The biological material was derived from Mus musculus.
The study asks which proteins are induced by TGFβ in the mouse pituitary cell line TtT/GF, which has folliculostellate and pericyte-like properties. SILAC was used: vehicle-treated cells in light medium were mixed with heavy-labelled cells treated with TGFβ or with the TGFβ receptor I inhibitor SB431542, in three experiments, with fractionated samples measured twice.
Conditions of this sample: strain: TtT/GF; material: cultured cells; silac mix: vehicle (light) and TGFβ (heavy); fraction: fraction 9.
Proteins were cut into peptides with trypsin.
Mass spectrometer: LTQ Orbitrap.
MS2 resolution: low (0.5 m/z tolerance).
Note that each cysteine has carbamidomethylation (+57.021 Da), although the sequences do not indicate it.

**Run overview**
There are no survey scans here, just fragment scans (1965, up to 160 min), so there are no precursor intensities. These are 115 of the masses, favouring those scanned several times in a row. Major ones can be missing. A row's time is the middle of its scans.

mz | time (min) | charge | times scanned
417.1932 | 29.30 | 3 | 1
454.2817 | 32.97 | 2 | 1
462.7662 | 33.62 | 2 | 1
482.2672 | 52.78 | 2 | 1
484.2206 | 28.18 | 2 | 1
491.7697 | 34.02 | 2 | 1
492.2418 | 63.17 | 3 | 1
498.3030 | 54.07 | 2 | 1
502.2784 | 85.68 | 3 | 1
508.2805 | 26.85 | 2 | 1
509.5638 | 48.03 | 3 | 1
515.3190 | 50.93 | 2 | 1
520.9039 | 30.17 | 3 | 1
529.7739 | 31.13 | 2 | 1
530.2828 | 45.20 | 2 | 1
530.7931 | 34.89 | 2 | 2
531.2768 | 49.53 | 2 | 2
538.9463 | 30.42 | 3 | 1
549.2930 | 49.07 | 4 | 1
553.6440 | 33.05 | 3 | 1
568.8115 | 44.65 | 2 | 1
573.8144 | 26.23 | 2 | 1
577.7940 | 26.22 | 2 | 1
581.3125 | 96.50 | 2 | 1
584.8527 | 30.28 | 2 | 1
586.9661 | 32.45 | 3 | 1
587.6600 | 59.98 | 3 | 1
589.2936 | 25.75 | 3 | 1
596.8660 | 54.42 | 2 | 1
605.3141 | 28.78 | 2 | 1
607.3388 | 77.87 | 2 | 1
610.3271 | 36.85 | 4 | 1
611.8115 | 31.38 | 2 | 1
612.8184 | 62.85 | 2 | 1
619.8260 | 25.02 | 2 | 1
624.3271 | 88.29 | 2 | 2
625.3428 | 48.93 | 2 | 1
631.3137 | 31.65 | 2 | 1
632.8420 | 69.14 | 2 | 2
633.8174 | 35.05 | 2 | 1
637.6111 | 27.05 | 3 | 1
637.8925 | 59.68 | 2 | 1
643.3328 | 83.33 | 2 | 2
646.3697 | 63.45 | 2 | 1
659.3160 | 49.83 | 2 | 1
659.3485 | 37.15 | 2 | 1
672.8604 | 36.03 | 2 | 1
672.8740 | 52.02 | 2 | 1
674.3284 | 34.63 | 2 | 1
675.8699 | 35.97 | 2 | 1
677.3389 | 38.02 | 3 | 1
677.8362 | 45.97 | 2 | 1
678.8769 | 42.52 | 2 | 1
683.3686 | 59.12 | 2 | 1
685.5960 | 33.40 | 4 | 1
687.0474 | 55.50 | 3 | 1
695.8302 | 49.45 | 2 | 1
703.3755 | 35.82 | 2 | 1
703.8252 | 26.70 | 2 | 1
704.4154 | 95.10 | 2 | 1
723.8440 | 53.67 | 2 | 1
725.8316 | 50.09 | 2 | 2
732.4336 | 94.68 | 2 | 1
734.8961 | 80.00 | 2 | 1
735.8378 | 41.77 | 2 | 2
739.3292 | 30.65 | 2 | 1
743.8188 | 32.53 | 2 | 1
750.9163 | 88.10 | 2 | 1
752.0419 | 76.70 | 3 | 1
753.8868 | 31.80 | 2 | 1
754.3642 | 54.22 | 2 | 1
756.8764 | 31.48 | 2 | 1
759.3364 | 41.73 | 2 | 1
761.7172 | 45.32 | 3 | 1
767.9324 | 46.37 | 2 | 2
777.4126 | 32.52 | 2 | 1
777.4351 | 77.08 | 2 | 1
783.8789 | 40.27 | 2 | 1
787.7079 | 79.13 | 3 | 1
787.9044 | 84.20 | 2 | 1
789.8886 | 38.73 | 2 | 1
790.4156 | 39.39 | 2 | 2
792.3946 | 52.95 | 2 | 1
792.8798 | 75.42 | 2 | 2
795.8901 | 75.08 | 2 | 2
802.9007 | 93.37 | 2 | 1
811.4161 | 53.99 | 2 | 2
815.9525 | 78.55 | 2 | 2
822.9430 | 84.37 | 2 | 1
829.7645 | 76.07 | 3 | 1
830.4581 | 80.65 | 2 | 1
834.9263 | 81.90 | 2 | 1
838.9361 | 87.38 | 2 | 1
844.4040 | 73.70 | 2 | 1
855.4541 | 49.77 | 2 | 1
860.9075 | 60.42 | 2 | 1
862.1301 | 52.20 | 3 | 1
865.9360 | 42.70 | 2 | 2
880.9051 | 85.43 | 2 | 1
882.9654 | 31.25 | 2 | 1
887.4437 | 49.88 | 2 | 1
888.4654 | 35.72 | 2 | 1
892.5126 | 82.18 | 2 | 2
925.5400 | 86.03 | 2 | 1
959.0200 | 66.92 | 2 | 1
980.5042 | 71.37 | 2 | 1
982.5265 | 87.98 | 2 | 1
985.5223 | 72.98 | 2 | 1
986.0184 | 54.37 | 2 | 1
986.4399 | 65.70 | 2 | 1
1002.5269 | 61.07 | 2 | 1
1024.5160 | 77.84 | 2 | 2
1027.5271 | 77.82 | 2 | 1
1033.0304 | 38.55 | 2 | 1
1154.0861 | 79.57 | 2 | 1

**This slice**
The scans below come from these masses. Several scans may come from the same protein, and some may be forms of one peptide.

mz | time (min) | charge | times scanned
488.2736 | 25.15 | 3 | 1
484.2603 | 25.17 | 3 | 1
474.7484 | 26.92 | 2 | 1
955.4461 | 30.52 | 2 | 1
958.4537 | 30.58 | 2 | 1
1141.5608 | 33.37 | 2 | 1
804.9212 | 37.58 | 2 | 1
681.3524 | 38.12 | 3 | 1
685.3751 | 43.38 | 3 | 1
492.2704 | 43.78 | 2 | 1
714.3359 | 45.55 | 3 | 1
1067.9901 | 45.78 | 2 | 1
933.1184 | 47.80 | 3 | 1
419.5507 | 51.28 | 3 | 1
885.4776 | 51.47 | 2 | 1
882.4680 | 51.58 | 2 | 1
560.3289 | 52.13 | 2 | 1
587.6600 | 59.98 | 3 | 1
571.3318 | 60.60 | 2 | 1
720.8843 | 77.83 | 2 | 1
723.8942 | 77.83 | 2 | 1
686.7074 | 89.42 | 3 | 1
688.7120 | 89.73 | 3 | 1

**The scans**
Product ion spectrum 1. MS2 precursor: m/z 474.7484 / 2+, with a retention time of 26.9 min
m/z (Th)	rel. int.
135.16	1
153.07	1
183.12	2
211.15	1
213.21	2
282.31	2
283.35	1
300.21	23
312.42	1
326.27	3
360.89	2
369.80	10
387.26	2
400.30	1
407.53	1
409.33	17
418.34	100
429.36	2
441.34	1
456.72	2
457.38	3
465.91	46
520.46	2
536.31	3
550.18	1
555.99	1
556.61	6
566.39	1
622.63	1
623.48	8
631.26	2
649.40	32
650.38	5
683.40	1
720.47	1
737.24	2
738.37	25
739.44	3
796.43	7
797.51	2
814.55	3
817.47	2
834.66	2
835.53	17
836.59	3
Sequence: LPDGHEFK[+6.0201]
Assignment confidence: high, 99%
Also possible: -
Source protein: Galectin-1 (Lgals1, P16045)
Fragment matches: 282.31 y2-H2O+, 300.21 y2+, 326.27 b3+, 369.80 y6++, 409.33 y7-H2O++, 418.34 y7++, 429.36 y3+, 465.91 precursor-H2O++, 623.48 y5+, 631.26 b6-H2O+, 649.40 b6+, 650.38 b6+ isotope, 738.37 y6+, 739.44 y6+ isotope, 796.43 b7+, 797.51 b7+ isotope, 817.47 y7-H2O+, 835.53 y7+, 836.59 y7+ isotope

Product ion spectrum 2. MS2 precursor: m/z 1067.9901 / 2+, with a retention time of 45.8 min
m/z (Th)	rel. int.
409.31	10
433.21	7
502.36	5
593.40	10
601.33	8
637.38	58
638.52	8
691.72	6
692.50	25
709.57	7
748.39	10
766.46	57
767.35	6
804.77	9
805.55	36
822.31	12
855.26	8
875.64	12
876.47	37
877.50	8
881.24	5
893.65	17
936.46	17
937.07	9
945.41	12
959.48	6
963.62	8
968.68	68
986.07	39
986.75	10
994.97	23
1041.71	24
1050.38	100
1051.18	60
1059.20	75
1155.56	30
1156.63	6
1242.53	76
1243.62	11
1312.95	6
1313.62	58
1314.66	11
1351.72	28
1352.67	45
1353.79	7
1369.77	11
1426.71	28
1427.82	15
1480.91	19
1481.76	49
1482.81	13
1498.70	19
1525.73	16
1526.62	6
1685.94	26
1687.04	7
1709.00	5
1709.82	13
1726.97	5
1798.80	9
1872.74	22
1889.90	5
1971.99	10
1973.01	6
Sequence: QAHLCVLASNCDEPMYVK
Assignment confidence: high, 99%
Also possible: -
Source protein: Small ribosomal subunit protein eS12 (Rps12, P63323)
Fragment matches: 409.31 y3+, 433.21 b4-NH3+, 593.40 b5-NH3+, 637.38 y5+, 638.52 y5+ isotope, 692.50 b6-NH3+, 709.57 b6+, 748.39 y6-H2O+, 766.46 y6+, 767.35 y6+ isotope, 805.55 b7-NH3+, 822.31 b7+, 875.64 b8-H2O+, 876.47 b8-NH3+, 877.50 b8-NH3+ isotope, 893.65 b8+, 945.41 b16++, 959.48 y16-H2O++, 963.62 b9-NH3+, 968.68 y16++, 994.97 b17++ or y17-H2O++, 1059.20 precursor-H2O++, 1155.56 y9+, 1156.63 y9+ isotope, 1242.53 y10+, 1243.62 y10+ isotope, 1313.62 y11+, 1314.66 y11+ isotope, 1351.72 b12-H2O+, 1352.67 b12-NH3+, 1353.79 b12-NH3+ isotope, 1369.77 b12+, 1426.71 y12+, 1427.82 y12+ isotope, 1498.70 b13+, 1525.73 y13+, 1526.62 y13+ isotope, 1685.94 y14+, 1687.04 y14+ isotope, 1709.82 b15-NH3+, 1726.97 b15+, 1798.80 y15+, 1889.90 b16+, 1971.99 b17-NH3+, 1973.01 b17-NH3+ isotope

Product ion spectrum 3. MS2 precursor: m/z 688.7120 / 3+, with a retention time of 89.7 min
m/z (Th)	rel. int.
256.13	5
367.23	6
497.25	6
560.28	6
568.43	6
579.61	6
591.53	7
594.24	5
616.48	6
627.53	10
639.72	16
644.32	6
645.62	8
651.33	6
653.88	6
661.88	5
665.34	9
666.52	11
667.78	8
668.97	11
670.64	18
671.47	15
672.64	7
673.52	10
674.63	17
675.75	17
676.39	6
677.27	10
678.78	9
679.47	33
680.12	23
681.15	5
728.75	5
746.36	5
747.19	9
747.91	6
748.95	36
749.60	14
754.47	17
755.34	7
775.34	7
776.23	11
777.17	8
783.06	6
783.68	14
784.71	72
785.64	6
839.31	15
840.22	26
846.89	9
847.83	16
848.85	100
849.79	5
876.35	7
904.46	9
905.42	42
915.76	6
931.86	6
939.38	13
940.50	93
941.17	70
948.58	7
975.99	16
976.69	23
Sequence: IAALQAFADQLIAVDHYAK[+6.0201]
Assignment confidence: high, 99%
Also possible: -
Source protein: Spectrin alpha chain, non-erythrocytic 1 (Sptan1, P16546)
Fragment matches: 256.13 b3+, 497.25 b5+, 568.43 b6+, 627.53 y17+++, 639.72 y11++, 666.52 y12-H2O++, 675.75 y12++, 748.95 y13++, 784.71 y14++, 839.31 b16++ or y15-H2O++, 848.85 y15++, 904.46 y8-H2O+, 905.42 y16++, 940.50 y17++, 975.99 y18++

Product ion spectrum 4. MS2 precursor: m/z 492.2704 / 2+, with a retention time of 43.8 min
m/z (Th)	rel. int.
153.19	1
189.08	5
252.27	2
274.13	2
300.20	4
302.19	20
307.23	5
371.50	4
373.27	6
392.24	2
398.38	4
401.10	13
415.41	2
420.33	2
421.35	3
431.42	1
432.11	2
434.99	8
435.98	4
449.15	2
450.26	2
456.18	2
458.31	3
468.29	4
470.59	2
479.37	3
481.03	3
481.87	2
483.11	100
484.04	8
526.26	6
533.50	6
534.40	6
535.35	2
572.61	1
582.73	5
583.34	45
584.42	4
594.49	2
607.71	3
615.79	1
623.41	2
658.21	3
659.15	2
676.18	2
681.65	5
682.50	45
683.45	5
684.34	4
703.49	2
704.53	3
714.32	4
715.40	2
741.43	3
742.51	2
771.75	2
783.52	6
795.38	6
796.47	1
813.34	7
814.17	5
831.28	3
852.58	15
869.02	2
Sequence: MGIVGPEFK[+6.0201]
Assignment confidence: high, 99%
Also possible: -
Source protein: Plectin (Plec, Q9QXS1)
Fragment matches: 153.19 y1+, 189.08 b2+, 274.13 a3+, 300.20 y2+, 302.19 b3+, 401.10 b4+, 458.31 b5+, 483.11 precursor-H2O++, 526.26 y4+, 583.34 y5+, 584.42 y5+ isotope, 682.50 y6+, 683.45 y6+ isotope, 795.38 y7+, 796.47 y7+ isotope, 813.34 b8-H2O+, 814.17 b8-H2O+ isotope, 831.28 b8+, 852.58 y8+

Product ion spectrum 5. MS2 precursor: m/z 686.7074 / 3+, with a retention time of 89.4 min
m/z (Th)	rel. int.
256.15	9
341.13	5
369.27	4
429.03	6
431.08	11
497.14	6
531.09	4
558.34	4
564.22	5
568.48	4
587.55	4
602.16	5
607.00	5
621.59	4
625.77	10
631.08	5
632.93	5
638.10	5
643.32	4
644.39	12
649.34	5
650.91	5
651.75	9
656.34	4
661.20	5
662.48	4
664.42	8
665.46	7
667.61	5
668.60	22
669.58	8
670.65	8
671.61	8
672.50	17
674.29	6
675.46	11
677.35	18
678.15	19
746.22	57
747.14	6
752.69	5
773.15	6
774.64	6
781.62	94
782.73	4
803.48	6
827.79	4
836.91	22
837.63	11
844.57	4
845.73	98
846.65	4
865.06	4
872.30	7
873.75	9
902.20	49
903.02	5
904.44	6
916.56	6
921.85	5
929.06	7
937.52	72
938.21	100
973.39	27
Relative to scan 3, the neutral mass is about 6.01 Da lighter. The peaks in common include scan 3's b3+ and b6+. Shifted by that mass, divided by the ion's charge: scan 3's y12++ to 672.50, y13++ to 746.22, y14++ to 781.62, y15++ to 845.73, y16++ to 902.20.
Sequence: IAALQAFADQLIAVDHYAK
Assignment confidence: high, 99%
Also possible: -
Source protein: Spectrin alpha chain, non-erythrocytic 1 (Sptan1, P16546)
Fragment matches: 256.15 b3+, 369.27 b4+, 568.48 b6+, 625.77 y17+++, 672.50 y12++, 746.22 y13++, 781.62 y14++, 803.48 y7+, 836.91 y15-NH3++ or y15-H2O++, 845.73 y15++, 902.20 y16++, 916.56 y8+, 937.52 y17++, 973.39 y18++

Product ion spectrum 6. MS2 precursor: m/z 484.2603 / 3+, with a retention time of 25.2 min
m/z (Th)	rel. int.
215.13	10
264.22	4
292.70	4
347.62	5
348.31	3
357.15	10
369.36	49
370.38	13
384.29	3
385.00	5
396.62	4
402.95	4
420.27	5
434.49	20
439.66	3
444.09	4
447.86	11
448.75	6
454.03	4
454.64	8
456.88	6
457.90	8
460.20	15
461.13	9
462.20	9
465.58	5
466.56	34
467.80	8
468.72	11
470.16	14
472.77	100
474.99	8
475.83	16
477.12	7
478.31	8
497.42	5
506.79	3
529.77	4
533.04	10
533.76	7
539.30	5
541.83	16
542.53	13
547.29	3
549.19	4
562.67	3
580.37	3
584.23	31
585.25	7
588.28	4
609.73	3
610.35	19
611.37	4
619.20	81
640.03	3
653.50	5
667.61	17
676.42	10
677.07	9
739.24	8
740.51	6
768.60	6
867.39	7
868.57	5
Sequence: VDAKPEVQSQPPR
Assignment confidence: high, 99%
Also possible: -
Source protein: Ras GTPase-activating protein-binding protein 2 (G3bp2, P97379)
Fragment matches: 215.13 b2+, 357.15 y6++, 369.36 y3+, 434.49 b8++, 468.72 b9-H2O++, 533.04 b10-H2O++, 541.83 b10++, 584.23 y5+, 585.25 y5+ isotope, 619.20 y11++, 676.42 y12++, 739.24 b7+, 867.39 b8+, 868.57 b8+ isotope

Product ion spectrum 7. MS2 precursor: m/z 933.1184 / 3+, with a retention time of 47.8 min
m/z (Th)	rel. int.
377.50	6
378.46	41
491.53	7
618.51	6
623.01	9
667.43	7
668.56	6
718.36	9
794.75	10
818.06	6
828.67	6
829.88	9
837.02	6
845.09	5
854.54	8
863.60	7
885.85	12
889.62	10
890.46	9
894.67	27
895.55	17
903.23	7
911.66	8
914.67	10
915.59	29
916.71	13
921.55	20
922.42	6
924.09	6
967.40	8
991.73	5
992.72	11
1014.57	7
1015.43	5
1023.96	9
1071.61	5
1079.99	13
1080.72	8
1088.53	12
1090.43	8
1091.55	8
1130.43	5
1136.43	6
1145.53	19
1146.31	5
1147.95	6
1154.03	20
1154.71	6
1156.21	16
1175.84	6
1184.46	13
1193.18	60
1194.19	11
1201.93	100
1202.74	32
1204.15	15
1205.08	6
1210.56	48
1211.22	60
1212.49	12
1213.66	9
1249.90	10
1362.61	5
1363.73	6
Sequence: GGPPGQFHDNANGGQNGTVQEIMIPAGK[+6.0201]
Assignment confidence: fairly high, 90%
Also possible: -
Source protein: Far upstream element-binding protein 2 (Khsrp, Q3U0V1)
Fragment matches: 378.46 y4+, 491.53 y5+, 794.75 b17-H2O++ or y16-H2O++, 845.09 b18-H2O++, 894.67 b19-H2O++, 992.72 y9+, 1088.53 b22++, 1154.03 b23++, 1201.93 b24-H2O++, 1210.56 b24++, 1249.90 y12+, 1363.73 y13+

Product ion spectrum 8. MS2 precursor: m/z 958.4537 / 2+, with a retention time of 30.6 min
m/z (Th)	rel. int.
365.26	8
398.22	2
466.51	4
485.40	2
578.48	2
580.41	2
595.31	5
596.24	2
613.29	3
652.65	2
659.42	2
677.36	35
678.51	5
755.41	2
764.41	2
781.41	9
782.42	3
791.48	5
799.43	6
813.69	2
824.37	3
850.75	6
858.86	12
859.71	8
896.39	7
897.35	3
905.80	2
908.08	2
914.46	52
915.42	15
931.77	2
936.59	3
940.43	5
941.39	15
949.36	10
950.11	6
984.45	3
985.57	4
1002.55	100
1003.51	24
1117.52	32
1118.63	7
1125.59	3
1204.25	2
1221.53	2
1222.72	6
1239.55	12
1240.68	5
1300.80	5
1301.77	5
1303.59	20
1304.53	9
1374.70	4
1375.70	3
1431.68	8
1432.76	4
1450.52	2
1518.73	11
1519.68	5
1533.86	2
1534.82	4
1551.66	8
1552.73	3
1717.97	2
Sequence: TPAQSGAWDPNNPNTPSR[+6.0201]
Assignment confidence: high, 99%
Also possible: -
Source protein: Transcription elongation factor SPT5 (Supt5h, O55201)
Fragment matches: 365.26 y3+, 398.22 b4+, 580.41 y5+, 595.31 b7-H2O+, 613.29 b7+, 659.42 y6-H2O+, 677.36 y6+, 678.51 y6+ isotope, 781.41 b8-H2O+, 791.48 y7+, 799.43 b8+, 896.39 b9-H2O+, 908.08 y17++, 914.46 b9+, 915.42 b9+ isotope, 949.36 precursor-H2O++, 984.45 y9-H2O+, 985.57 y9-NH3+, 1002.55 y9+, 1003.51 y9+ isotope, 1117.52 y10+, 1118.63 y10+ isotope, 1125.59 b11+, 1221.53 b12-H2O+, 1239.55 b12+, 1240.68 b12+ isotope, 1303.59 y11+, 1304.53 y11+ isotope, 1374.70 y12+, 1375.70 y12+ isotope, 1431.68 y13+, 1450.52 b14+, 1518.73 y14+, 1519.68 y14+ isotope, 1551.66 b15+, 1552.73 b15+ isotope

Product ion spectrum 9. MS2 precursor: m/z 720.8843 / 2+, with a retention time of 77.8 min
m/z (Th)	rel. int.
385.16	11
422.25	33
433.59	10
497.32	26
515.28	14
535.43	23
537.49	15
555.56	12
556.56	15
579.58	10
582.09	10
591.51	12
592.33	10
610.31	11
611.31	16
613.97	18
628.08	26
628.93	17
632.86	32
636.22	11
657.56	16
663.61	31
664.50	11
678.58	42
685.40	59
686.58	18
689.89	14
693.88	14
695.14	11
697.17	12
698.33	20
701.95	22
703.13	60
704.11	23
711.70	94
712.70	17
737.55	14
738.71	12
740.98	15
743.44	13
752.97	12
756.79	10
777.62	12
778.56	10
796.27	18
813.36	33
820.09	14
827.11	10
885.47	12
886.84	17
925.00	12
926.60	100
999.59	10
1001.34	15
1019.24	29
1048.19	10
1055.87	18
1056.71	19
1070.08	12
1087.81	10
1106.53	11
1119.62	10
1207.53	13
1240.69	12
Sequence: SINSILDYISTSK
Assignment confidence: high, 99%
Also possible: -
Source protein: COP9 signalosome complex subunit 2 (Cops2, P61202)
Fragment matches: 385.16 b4-NH3+, 422.25 y4+, 497.32 b5-H2O+, 515.28 b5+, 535.43 y5+, 610.31 b6-H2O+, 611.31 b6-NH3+, 698.33 y6+, 711.70 precursor-H2O++, 743.44 b7+, 813.36 y7+, 926.60 y8+, 1106.53 b10+, 1207.53 b11+, 1240.69 y11+

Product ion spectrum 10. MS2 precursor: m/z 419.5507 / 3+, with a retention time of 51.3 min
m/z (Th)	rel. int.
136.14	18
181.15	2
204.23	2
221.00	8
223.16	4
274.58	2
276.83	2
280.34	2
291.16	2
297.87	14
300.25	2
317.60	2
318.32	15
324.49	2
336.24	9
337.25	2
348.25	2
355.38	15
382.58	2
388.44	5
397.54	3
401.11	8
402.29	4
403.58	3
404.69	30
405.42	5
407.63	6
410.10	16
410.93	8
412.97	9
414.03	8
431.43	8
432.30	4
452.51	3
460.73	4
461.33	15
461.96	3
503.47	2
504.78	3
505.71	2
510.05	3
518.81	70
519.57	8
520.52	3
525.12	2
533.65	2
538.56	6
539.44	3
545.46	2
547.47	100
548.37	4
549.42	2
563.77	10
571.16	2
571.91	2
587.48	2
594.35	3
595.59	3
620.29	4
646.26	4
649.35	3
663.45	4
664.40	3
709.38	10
Sequence: YGDLVDYLHR[+6.0201]
Assignment confidence: high, 99%
Also possible: -
Source protein: Platelet-derived growth factor receptor beta (Pdgfrb, P05622)
Fragment matches: 136.14 immonium Y, 297.87 y4++, 318.32 y2+, 336.24 b3+, 355.38 y5++, 404.69 y6++ or b7-H2O++, 431.43 y3+, 461.33 y7++ or b8-H2O++, 518.81 y8++, 547.47 y9++, 594.35 y4+, 663.45 b6+, 664.40 b6+ isotope, 709.38 y5+

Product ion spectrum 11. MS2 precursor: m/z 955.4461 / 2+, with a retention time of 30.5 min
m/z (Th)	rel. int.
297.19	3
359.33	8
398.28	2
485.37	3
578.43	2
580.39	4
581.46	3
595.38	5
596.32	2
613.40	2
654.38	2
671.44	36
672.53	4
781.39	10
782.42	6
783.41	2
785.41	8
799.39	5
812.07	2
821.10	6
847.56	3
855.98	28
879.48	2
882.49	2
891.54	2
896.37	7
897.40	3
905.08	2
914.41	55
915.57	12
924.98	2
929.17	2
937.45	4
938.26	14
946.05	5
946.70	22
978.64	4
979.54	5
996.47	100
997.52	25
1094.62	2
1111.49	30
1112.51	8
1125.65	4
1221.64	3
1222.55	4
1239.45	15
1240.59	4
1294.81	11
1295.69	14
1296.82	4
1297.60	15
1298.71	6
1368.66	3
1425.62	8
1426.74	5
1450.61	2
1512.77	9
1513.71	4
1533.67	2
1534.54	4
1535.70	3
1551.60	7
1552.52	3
Relative to scan 8, the neutral mass is about 6.02 Da lighter. Recurring here: that scan's b4+, b7+, b8+, b9+, b11+, b12+, b14+ and b15+. Shifted by that mass: that scan's y3+ to 359.33, y6+ to 671.44, y7+ to 785.41, y9+ to 996.47, y10+ to 1111.49.
Sequence: TPAQSGAWDPNNPNTPSR
Assignment confidence: high, 99%
Also possible: -
Source protein: Transcription elongation factor SPT5 (Supt5h, O55201)
Fragment matches: 359.33 y3+, 398.28 b4+, 485.37 b5+, 595.38 b7-H2O+, 613.40 b7+, 654.38 y6-NH3+, 671.44 y6+, 672.53 y6+ isotope, 781.39 b8-H2O+, 785.41 y7+, 799.39 b8+, 821.10 y15++, 896.37 b9-H2O+, 914.41 b9+, 915.57 b9+ isotope, 946.70 precursor-H2O++, 979.54 y9-NH3+, 996.47 y9+, 997.52 y9+ isotope, 1111.49 y10+, 1112.51 y10+ isotope, 1125.65 b11+, 1221.64 b12-H2O+, 1222.55 b12-NH3+, 1239.45 b12+, 1240.59 b12+ isotope, 1297.60 y11+, 1298.71 y11+ isotope, 1368.66 y12+, 1425.62 y13+, 1426.74 y13+ isotope, 1450.61 b14+, 1512.77 y14+, 1513.71 y14+ isotope, 1533.67 b15-H2O+, 1551.60 b15+, 1552.52 b15+ isotope

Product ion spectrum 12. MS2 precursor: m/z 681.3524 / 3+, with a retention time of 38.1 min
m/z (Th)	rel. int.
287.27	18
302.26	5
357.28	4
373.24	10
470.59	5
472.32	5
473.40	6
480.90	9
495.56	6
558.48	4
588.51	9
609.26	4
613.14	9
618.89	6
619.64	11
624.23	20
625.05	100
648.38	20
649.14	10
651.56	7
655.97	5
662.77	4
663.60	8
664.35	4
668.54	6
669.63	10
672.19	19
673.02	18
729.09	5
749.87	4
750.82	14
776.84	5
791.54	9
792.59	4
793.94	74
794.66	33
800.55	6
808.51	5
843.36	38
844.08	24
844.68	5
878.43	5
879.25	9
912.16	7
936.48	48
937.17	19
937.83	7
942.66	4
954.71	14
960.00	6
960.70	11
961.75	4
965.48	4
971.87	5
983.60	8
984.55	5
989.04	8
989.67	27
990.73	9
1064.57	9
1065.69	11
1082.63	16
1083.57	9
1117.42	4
Sequence: VAWVSHDSTVCLVDADK[+6.0201]K[+6.0201]
Assignment confidence: high, 99%
Also possible: -
Source protein: Actin-related protein 2/3 complex subunit 1B (Arpc1b, Q9WV32)
Fragment matches: 287.27 y2+, 357.28 b3+, 473.40 y4+, 480.90 y8++, 588.51 y5+, 613.14 b11-H2O++, 624.23 y11++, 669.63 b12-H2O++ or y6-H2O+, 750.82 y13++, 793.94 y14++, 800.55 y7+, 843.36 y15++, 878.43 b16++, 936.48 y16++, 942.66 y8-H2O+, 960.70 y8+, 961.75 y8+ isotope, 965.48 b9-H2O+, 983.60 b9+, 984.55 b9+ isotope, 1064.57 b10-H2O+, 1082.63 b10+, 1083.57 b10+ isotope

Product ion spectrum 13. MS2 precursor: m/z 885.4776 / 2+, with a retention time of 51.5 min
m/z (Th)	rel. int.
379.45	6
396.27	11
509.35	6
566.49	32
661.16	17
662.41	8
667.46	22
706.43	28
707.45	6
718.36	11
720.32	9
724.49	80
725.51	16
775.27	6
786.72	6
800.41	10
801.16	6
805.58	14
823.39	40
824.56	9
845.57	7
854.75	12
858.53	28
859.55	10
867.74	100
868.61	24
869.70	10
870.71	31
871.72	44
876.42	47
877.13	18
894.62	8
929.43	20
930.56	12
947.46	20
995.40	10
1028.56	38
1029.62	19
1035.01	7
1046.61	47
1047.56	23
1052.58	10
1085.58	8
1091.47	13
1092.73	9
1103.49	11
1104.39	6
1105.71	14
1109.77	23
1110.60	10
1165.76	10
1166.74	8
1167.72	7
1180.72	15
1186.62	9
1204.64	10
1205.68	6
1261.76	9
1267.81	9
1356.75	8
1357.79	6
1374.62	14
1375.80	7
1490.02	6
Sequence: IYELAAGGTAVGTGLNTR[+6.0201]
Assignment confidence: high, 99%
Also possible: -
Source protein: Fumarate hydratase, mitochondrial (Fh, P97807)
Fragment matches: 379.45 y3-NH3+, 396.27 y3+, 509.35 y4+, 566.49 y5+, 667.46 y6+, 706.43 y7-H2O+, 718.36 b7+, 724.49 y7+, 725.51 y7+ isotope, 775.27 b8+, 805.58 y8-H2O+, 823.39 y8+, 824.56 y8+ isotope, 858.53 b9-H2O+, 859.55 b9-H2O+ isotope, 894.62 y9+, 929.43 b10-H2O+, 930.56 b10-H2O+ isotope, 947.46 b10+, 995.40 y10+, 1028.56 b11-H2O+, 1029.62 b11-H2O+ isotope, 1046.61 b11+, 1047.56 b11+ isotope, 1052.58 y11+, 1085.58 b12-H2O+, 1092.73 y12-NH3+, 1103.49 b12+, 1104.39 b12+ isotope, 1109.77 y12+, 1110.60 y12+ isotope, 1180.72 y13+, 1186.62 b13-H2O+, 1204.64 b13+, 1205.68 b13+ isotope, 1261.76 b14+, 1356.75 b15-H2O+, 1357.79 b15-H2O+ isotope, 1374.62 b15+, 1375.80 b15+ isotope

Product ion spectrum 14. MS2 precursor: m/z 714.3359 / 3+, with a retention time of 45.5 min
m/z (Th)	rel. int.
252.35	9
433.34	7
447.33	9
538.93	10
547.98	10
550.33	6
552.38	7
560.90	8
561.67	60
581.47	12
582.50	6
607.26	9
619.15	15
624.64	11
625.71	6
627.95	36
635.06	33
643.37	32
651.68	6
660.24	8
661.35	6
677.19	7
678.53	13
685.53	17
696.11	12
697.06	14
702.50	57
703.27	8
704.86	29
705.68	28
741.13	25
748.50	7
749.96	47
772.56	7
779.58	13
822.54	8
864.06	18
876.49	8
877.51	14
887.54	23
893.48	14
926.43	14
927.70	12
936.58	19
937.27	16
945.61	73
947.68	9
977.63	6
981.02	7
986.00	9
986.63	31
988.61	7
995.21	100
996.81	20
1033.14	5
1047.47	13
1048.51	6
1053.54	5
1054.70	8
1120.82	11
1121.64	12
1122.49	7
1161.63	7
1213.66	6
Compared with scan 2, this peptide measures about 6.02 Da heavier. Recurring here: that scan's b7+, b8+ and b16++. Shifted by that mass: scan 2's y5+ to 643.37, y6+ to 772.56, y9+ to 1161.63.
Sequence: QAHLCVLASNCDEPMYVK[+6.0201]
Assignment confidence: high, 99%
Also possible: -
Source protein: Small ribosomal subunit protein eS12 (Rps12, P63323)
Fragment matches: 252.35 y2+, 433.34 b4-NH3+, 447.33 b8++, 538.93 b10-H2O++, 547.98 b10++, 581.47 y9++, 624.64 y10++, 627.95 b11++, 643.37 y5+, 660.24 y11++, 685.53 b12++, 749.96 b13++, 772.56 y6+, 822.54 b7+, 864.06 b15++, 876.49 b8-NH3+, 887.54 y7+, 893.48 b8+, 936.58 b16-H2O++, 945.61 b16++, 986.00 b17-H2O++, 995.21 b17++, 1047.47 y8+, 1048.51 y8+ isotope, 1161.63 y9+

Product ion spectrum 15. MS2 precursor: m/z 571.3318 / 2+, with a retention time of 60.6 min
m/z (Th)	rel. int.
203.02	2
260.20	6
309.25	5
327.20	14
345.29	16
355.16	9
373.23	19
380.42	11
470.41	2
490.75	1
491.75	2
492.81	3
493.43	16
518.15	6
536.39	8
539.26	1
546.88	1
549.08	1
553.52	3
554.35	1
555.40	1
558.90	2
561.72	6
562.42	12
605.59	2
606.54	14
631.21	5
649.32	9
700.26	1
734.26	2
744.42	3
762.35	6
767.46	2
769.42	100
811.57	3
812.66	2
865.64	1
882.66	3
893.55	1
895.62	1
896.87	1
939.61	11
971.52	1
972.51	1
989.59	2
Sequence: SDGIYIINLK[+6.0201]
Assignment confidence: high, 99%
Also possible: -
Source protein: Small ribosomal subunit protein uS2 (Rpsa, P14206)
Fragment matches: 203.02 b2+, 260.20 b3+, 345.29 a4+, 355.16 b4-H2O+, 373.23 b4+, 380.42 y3+, 470.41 y8++, 493.43 y4+, 518.15 b5-H2O+, 536.39 b5+, 562.42 precursor-H2O++, 606.54 y5+, 631.21 b6-H2O+, 649.32 b6+, 744.42 b7-H2O+, 762.35 b7+, 769.42 y6+, 882.66 y7+, 939.61 y8+

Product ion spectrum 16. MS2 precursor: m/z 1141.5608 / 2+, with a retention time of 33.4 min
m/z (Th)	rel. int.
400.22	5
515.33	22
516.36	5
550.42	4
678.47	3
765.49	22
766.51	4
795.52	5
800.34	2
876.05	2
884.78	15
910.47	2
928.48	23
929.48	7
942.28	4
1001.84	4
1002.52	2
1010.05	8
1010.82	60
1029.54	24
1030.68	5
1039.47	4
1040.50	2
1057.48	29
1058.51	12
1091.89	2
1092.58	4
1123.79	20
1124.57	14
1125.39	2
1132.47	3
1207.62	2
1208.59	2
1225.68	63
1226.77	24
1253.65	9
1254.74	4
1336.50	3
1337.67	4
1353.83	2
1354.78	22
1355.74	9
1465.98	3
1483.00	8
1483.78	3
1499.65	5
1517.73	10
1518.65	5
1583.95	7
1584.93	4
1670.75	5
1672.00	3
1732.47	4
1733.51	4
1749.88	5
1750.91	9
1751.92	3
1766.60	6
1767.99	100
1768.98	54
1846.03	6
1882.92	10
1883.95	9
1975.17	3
Sequence: VYHDPSTQEPVTYSQLQQR[+6.0201]
Assignment confidence: high, 99%
Also possible: -
Source protein: Plectin (Plec, Q9QXS1)
Fragment matches: 400.22 b3+, 515.33 b4+, 516.36 b4+ isotope, 550.42 y4+, 678.47 y5+, 765.49 y6+, 766.51 y6+ isotope, 800.34 b7+, 884.78 y15++, 910.47 b8-H2O+, 928.48 b8+ or y7+, 1010.82 y17++, 1029.54 y8+, 1030.68 y8+ isotope, 1039.47 b9-H2O+, 1057.48 b9+, 1058.51 b9+ isotope, 1207.62 y10-H2O+, 1225.68 y10+, 1226.77 y10+ isotope, 1253.65 b11+, 1254.74 b11+ isotope, 1354.78 y11+, 1355.74 y11+ isotope, 1499.65 b13-H2O+, 1517.73 b13+, 1518.65 b13+ isotope, 1583.95 y13+, 1584.93 y13+ isotope, 1749.88 y15-H2O+, 1750.91 y15-NH3+, 1751.92 y15-NH3+ isotope, 1767.99 y15+, 1768.98 y15+ isotope, 1846.03 b16+, 1882.92 y16+, 1883.95 y16+ isotope

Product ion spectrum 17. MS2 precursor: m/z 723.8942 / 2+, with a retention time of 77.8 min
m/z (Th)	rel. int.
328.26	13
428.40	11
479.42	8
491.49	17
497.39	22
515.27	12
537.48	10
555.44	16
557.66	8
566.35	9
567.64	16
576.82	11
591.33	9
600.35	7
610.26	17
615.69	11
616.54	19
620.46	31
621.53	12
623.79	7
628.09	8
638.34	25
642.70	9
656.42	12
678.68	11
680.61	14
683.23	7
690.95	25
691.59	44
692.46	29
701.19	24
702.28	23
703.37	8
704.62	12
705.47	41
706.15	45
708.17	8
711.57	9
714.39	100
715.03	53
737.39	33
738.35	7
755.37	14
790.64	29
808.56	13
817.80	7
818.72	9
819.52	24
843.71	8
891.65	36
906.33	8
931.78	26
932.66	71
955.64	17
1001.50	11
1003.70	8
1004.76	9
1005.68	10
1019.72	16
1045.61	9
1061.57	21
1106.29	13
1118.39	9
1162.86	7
Compared with scan 9, the neutral mass is about 6.02 Da heavier. Recurring here: scan 9's b5+. Shifted by that mass: scan 9's y4+ to 428.40, y6+ to 704.62, y7+ to 819.52, y8+ to 932.66.
Sequence: SINSILDYISTSK[+6.0201]
Assignment confidence: high, 99%
Also possible: -
Source protein: COP9 signalosome complex subunit 2 (Cops2, P61202)
Fragment matches: 428.40 y4+, 497.39 b5-H2O+, 515.27 b5+, 600.35 a6+, 623.79 y11++, 680.61 y12++, 704.62 y6+, 715.03 precursor-H2O++, 819.52 y7+, 906.33 b8+, 932.66 y8+, 1019.72 b9+, 1045.61 y9+

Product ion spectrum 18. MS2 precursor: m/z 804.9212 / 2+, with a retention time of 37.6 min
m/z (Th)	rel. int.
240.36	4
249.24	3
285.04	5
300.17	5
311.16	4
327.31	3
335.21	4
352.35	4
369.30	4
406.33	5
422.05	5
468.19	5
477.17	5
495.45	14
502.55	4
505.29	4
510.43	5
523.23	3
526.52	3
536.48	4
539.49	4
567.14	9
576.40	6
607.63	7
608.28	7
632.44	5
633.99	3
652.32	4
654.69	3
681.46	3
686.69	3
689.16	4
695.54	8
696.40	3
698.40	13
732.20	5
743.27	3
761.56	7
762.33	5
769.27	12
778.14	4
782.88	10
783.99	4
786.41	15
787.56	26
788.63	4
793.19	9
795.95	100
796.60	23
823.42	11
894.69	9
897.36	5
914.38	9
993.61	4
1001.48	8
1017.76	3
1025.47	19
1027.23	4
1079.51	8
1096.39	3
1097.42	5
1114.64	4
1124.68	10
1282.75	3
Sequence: QQEVVMAGASLPASSK[+6.0201]
Assignment confidence: high, 99%
Also possible: -
Source protein: Golgi resident protein GCP60 (Acbd3, Q8BMP6)
Fragment matches: 327.31 y3+, 369.30 b3-NH3+, 468.19 b4-NH3+, 495.45 y5+, 567.14 b5-NH3+, 608.28 y6+, 695.54 y7+, 696.40 y7+ isotope, 698.40 b6-NH3+, 769.27 b7-NH3+, 786.41 b7+, 795.95 precursor-H2O++, 823.42 y9+, 894.69 y10+, 897.36 b9-NH3+, 914.38 b9+, 1001.48 b10+, 1025.47 y11+, 1114.64 b11+, 1124.68 y12+, 1282.75 b13+

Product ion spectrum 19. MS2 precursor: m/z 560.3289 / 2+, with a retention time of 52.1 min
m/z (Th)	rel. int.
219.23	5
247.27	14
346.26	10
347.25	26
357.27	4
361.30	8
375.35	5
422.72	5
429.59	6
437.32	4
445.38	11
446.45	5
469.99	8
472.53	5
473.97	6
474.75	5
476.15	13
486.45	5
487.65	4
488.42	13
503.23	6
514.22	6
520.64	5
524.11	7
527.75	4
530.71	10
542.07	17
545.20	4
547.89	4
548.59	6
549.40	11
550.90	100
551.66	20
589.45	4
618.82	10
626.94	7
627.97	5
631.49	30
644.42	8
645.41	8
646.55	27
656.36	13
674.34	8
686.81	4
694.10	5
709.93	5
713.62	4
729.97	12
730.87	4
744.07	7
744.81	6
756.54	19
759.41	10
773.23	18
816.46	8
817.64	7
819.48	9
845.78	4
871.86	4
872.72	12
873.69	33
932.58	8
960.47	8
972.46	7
Sequence: FVNLGIEPPK[+6.0201]
Assignment confidence: high, 99%
Also possible: -
Source protein: 26S proteasome regulatory subunit 7 (Psmc2, P46471)
Fragment matches: 219.23 a2+, 247.27 b2+, 347.25 y3+, 361.30 b3+, 476.15 y4+, 550.90 precursor-H2O++, 589.45 y5+, 644.42 b6+, 646.55 y6+, 756.54 b7-NH3+, 759.41 y7+, 773.23 b7+, 873.69 y8+

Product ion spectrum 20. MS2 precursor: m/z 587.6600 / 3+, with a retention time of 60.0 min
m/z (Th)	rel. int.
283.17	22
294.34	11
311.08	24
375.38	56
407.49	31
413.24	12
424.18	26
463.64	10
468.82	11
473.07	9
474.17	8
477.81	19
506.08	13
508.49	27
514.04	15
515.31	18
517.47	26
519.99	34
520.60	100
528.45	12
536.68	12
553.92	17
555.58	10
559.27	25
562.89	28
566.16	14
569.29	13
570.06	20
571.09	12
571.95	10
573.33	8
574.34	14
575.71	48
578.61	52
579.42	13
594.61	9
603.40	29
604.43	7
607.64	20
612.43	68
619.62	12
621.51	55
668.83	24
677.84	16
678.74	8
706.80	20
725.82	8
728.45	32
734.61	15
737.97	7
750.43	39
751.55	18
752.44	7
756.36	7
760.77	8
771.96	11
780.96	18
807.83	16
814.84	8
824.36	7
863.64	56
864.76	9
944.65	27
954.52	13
Sequence: LSFQHDPETSVLILR[+6.0201]
Assignment confidence: high, 99%
Also possible: -
Source protein: Neutral alpha-glucosidase AB (Ganab, Q8BHN3)
Fragment matches: 294.34 y2+, 407.49 y3+, 468.82 y8++ or b8-H2O++, 477.81 b8++, 517.47 y9++, 520.60 y4+, 528.45 b9++, 612.43 b11-H2O++, 619.62 y5+, 621.51 b11++, 706.80 y6+, 728.45 b6+, 734.61 b13++, 807.83 y7+, 954.52 b8+

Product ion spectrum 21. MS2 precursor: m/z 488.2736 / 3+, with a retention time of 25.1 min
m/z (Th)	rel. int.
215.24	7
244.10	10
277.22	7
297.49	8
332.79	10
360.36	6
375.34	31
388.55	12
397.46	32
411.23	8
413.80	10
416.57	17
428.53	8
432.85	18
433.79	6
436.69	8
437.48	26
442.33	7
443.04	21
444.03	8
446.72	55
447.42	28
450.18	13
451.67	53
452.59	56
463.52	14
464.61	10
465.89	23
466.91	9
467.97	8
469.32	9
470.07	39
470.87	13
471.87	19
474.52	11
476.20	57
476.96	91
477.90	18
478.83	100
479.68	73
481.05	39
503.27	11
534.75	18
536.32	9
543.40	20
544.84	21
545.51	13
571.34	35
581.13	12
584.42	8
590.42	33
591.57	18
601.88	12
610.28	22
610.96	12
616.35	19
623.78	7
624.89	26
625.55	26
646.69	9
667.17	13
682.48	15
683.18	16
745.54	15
Against scan 6, this peptide measures about 12.04 Da heavier. Recurring here: scan 6's b2+. Shifted by that mass, divided by the ion's charge: scan 6's y11++ to 624.89, y12++ to 682.48.
Sequence: VDAK[+6.0201]PEVQSQPPR[+6.0201]
Assignment confidence: fairly high, 95%
Also possible: -
Source protein: Ras GTPase-activating protein-binding protein 2 (G3bp2, P97379)
Fragment matches: 215.24 b2+, 375.34 y3+, 437.48 b8++, 481.05 b9++, 503.27 y4+, 544.84 b10++, 584.42 b11-H2O++, 590.42 y5+, 624.89 y11++, 682.48 y12++, 745.54 b7+

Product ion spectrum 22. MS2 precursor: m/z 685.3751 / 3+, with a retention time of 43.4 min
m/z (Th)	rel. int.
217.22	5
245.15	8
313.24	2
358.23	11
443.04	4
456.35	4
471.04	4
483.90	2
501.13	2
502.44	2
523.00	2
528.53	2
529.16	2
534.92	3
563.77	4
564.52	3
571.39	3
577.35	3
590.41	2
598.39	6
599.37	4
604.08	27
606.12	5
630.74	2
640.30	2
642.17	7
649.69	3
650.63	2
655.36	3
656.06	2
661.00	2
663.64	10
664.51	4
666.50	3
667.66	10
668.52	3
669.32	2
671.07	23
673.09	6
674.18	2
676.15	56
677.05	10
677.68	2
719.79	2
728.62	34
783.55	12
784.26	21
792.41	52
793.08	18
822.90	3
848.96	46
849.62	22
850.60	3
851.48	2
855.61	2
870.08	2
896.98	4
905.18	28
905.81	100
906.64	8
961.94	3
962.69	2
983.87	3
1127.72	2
Sequence: MILIQDGSQNTNVDK[+6.0201]PLR[+6.0201]
Assignment confidence: high, 99%
Also possible: -
Source protein: Far upstream element-binding protein 2 (Khsrp, Q3U0V1)
Fragment matches: 217.22 a2+, 245.15 b2+, 358.23 b3+, 534.92 y9++, 604.08 y16+++, 640.30 y5+, 671.07 y12++, 728.62 y13++, 783.55 y14-H2O++, 792.41 y14++, 848.96 y15++, 905.81 y16++

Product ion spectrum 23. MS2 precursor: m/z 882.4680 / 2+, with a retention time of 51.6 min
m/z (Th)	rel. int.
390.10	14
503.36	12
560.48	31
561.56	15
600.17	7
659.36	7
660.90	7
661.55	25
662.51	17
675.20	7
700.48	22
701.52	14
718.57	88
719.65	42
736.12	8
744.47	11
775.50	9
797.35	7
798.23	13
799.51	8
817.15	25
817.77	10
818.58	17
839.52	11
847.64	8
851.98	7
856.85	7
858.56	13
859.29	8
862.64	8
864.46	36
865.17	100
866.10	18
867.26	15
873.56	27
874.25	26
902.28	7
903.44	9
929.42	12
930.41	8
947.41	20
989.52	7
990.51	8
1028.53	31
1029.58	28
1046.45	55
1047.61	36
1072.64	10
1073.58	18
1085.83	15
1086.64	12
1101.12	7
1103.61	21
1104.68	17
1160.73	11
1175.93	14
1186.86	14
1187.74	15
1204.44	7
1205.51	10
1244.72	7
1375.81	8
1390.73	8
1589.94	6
Against scan 13, this peptide measures about 6.02 Da lighter. Recurring here: scan 13's b8+, b10+ and b13+. Moved by the same mass: that scan's y3+ to 390.10, y4+ to 503.36, y5+ to 560.48, y10+ to 989.52, y11+ to 1046.45.
Sequence: IYELAAGGTAVGTGLNTR
Assignment confidence: high, 99%
Also possible: -
Source protein: Fumarate hydratase, mitochondrial (Fh, P97807)
Fragment matches: 390.10 y3+, 503.36 y4+, 560.48 y5+, 561.56 y5+ isotope, 661.55 y6+ or b6+, 700.48 b7-H2O+ or y7-H2O+, 718.57 y7+ or b7+, 744.47 y16++, 775.50 b8+, 799.51 y8-H2O+, 858.56 b9-H2O+, 873.56 precursor-H2O++, 929.42 b10-H2O+, 930.41 b10-H2O+ isotope, 947.41 b10+, 989.52 y10+, 1028.53 b11-H2O+, 1046.45 y11+, 1047.61 y11+ isotope, 1103.61 y12+ or b12+, 1204.44 b13+, 1244.72 b14-NH3+, 1589.94 b17+

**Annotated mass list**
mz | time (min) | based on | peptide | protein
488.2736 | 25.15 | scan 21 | VDAK[+6.0201]PEVQSQPPR[+6.0201] | G3bp2
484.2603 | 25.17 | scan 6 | VDAKPEVQSQPPR | G3bp2
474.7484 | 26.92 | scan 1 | LPDGHEFK[+6.0201] | Lgals1
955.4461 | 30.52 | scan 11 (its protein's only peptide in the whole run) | TPAQSGAWDPNNPNTPSR | Supt5h (rests on one peptide)
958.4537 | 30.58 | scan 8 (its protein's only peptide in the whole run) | TPAQSGAWDPNNPNTPSR[+6.0201] | Supt5h (rests on one peptide)
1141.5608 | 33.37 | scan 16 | VYHDPSTQEPVTYSQLQQR[+6.0201] | Plec
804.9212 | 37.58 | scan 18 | QQEVVMAGASLPASSK[+6.0201] | Acbd3
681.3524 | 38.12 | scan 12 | VAWVSHDSTVCLVDADK[+6.0201]K[+6.0201] | Arpc1b
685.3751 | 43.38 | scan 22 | MILIQDGSQNTNVDK[+6.0201]PLR[+6.0201] | Khsrp
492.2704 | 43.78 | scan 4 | MGIVGPEFK[+6.0201] | Plec
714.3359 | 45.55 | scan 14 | QAHLCVLASNCDEPMYVK[+6.0201] | Rps12
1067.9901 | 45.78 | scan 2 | QAHLCVLASNCDEPMYVK | Rps12
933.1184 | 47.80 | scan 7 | GGPPGQFHDNANGGQNGTVQEIMIPAGK[+6.0201] | Khsrp
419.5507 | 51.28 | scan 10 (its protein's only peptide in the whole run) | YGDLVDYLHR[+6.0201] | Pdgfrb (rests on one peptide)
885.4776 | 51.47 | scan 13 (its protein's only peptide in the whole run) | IYELAAGGTAVGTGLNTR[+6.0201] | Fh (rests on one peptide)
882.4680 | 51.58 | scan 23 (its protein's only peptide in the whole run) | IYELAAGGTAVGTGLNTR | Fh (rests on one peptide)
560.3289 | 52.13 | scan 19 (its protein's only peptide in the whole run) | FVNLGIEPPK[+6.0201] | Psmc2 (rests on one peptide)
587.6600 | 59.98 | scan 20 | LSFQHDPETSVLILR[+6.0201] | Ganab
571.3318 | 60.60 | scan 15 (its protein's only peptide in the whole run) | SDGIYIINLK[+6.0201] | Rpsa (rests on one peptide)
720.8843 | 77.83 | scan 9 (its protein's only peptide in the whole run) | SINSILDYISTSK | Cops2 (rests on one peptide)
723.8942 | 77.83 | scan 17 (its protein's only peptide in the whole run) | SINSILDYISTSK[+6.0201] | Cops2 (rests on one peptide)
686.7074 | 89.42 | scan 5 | IAALQAFADQLIAVDHYAK | Sptan1
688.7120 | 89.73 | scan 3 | IAALQAFADQLIAVDHYAK[+6.0201] | Sptan1

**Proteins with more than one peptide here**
- Scans 4 and 16: 2 peptides of Plectin (Plec, Q9QXS1). These scans cover residues 3324-3342 and 4137-4145 of its 4691 residues.
- Scans 7 and 22: 2 peptides of Far upstream element-binding protein 2 (Khsrp, Q3U0V1). These scans cover residues 218-245 and 268-285 of its 748 residues.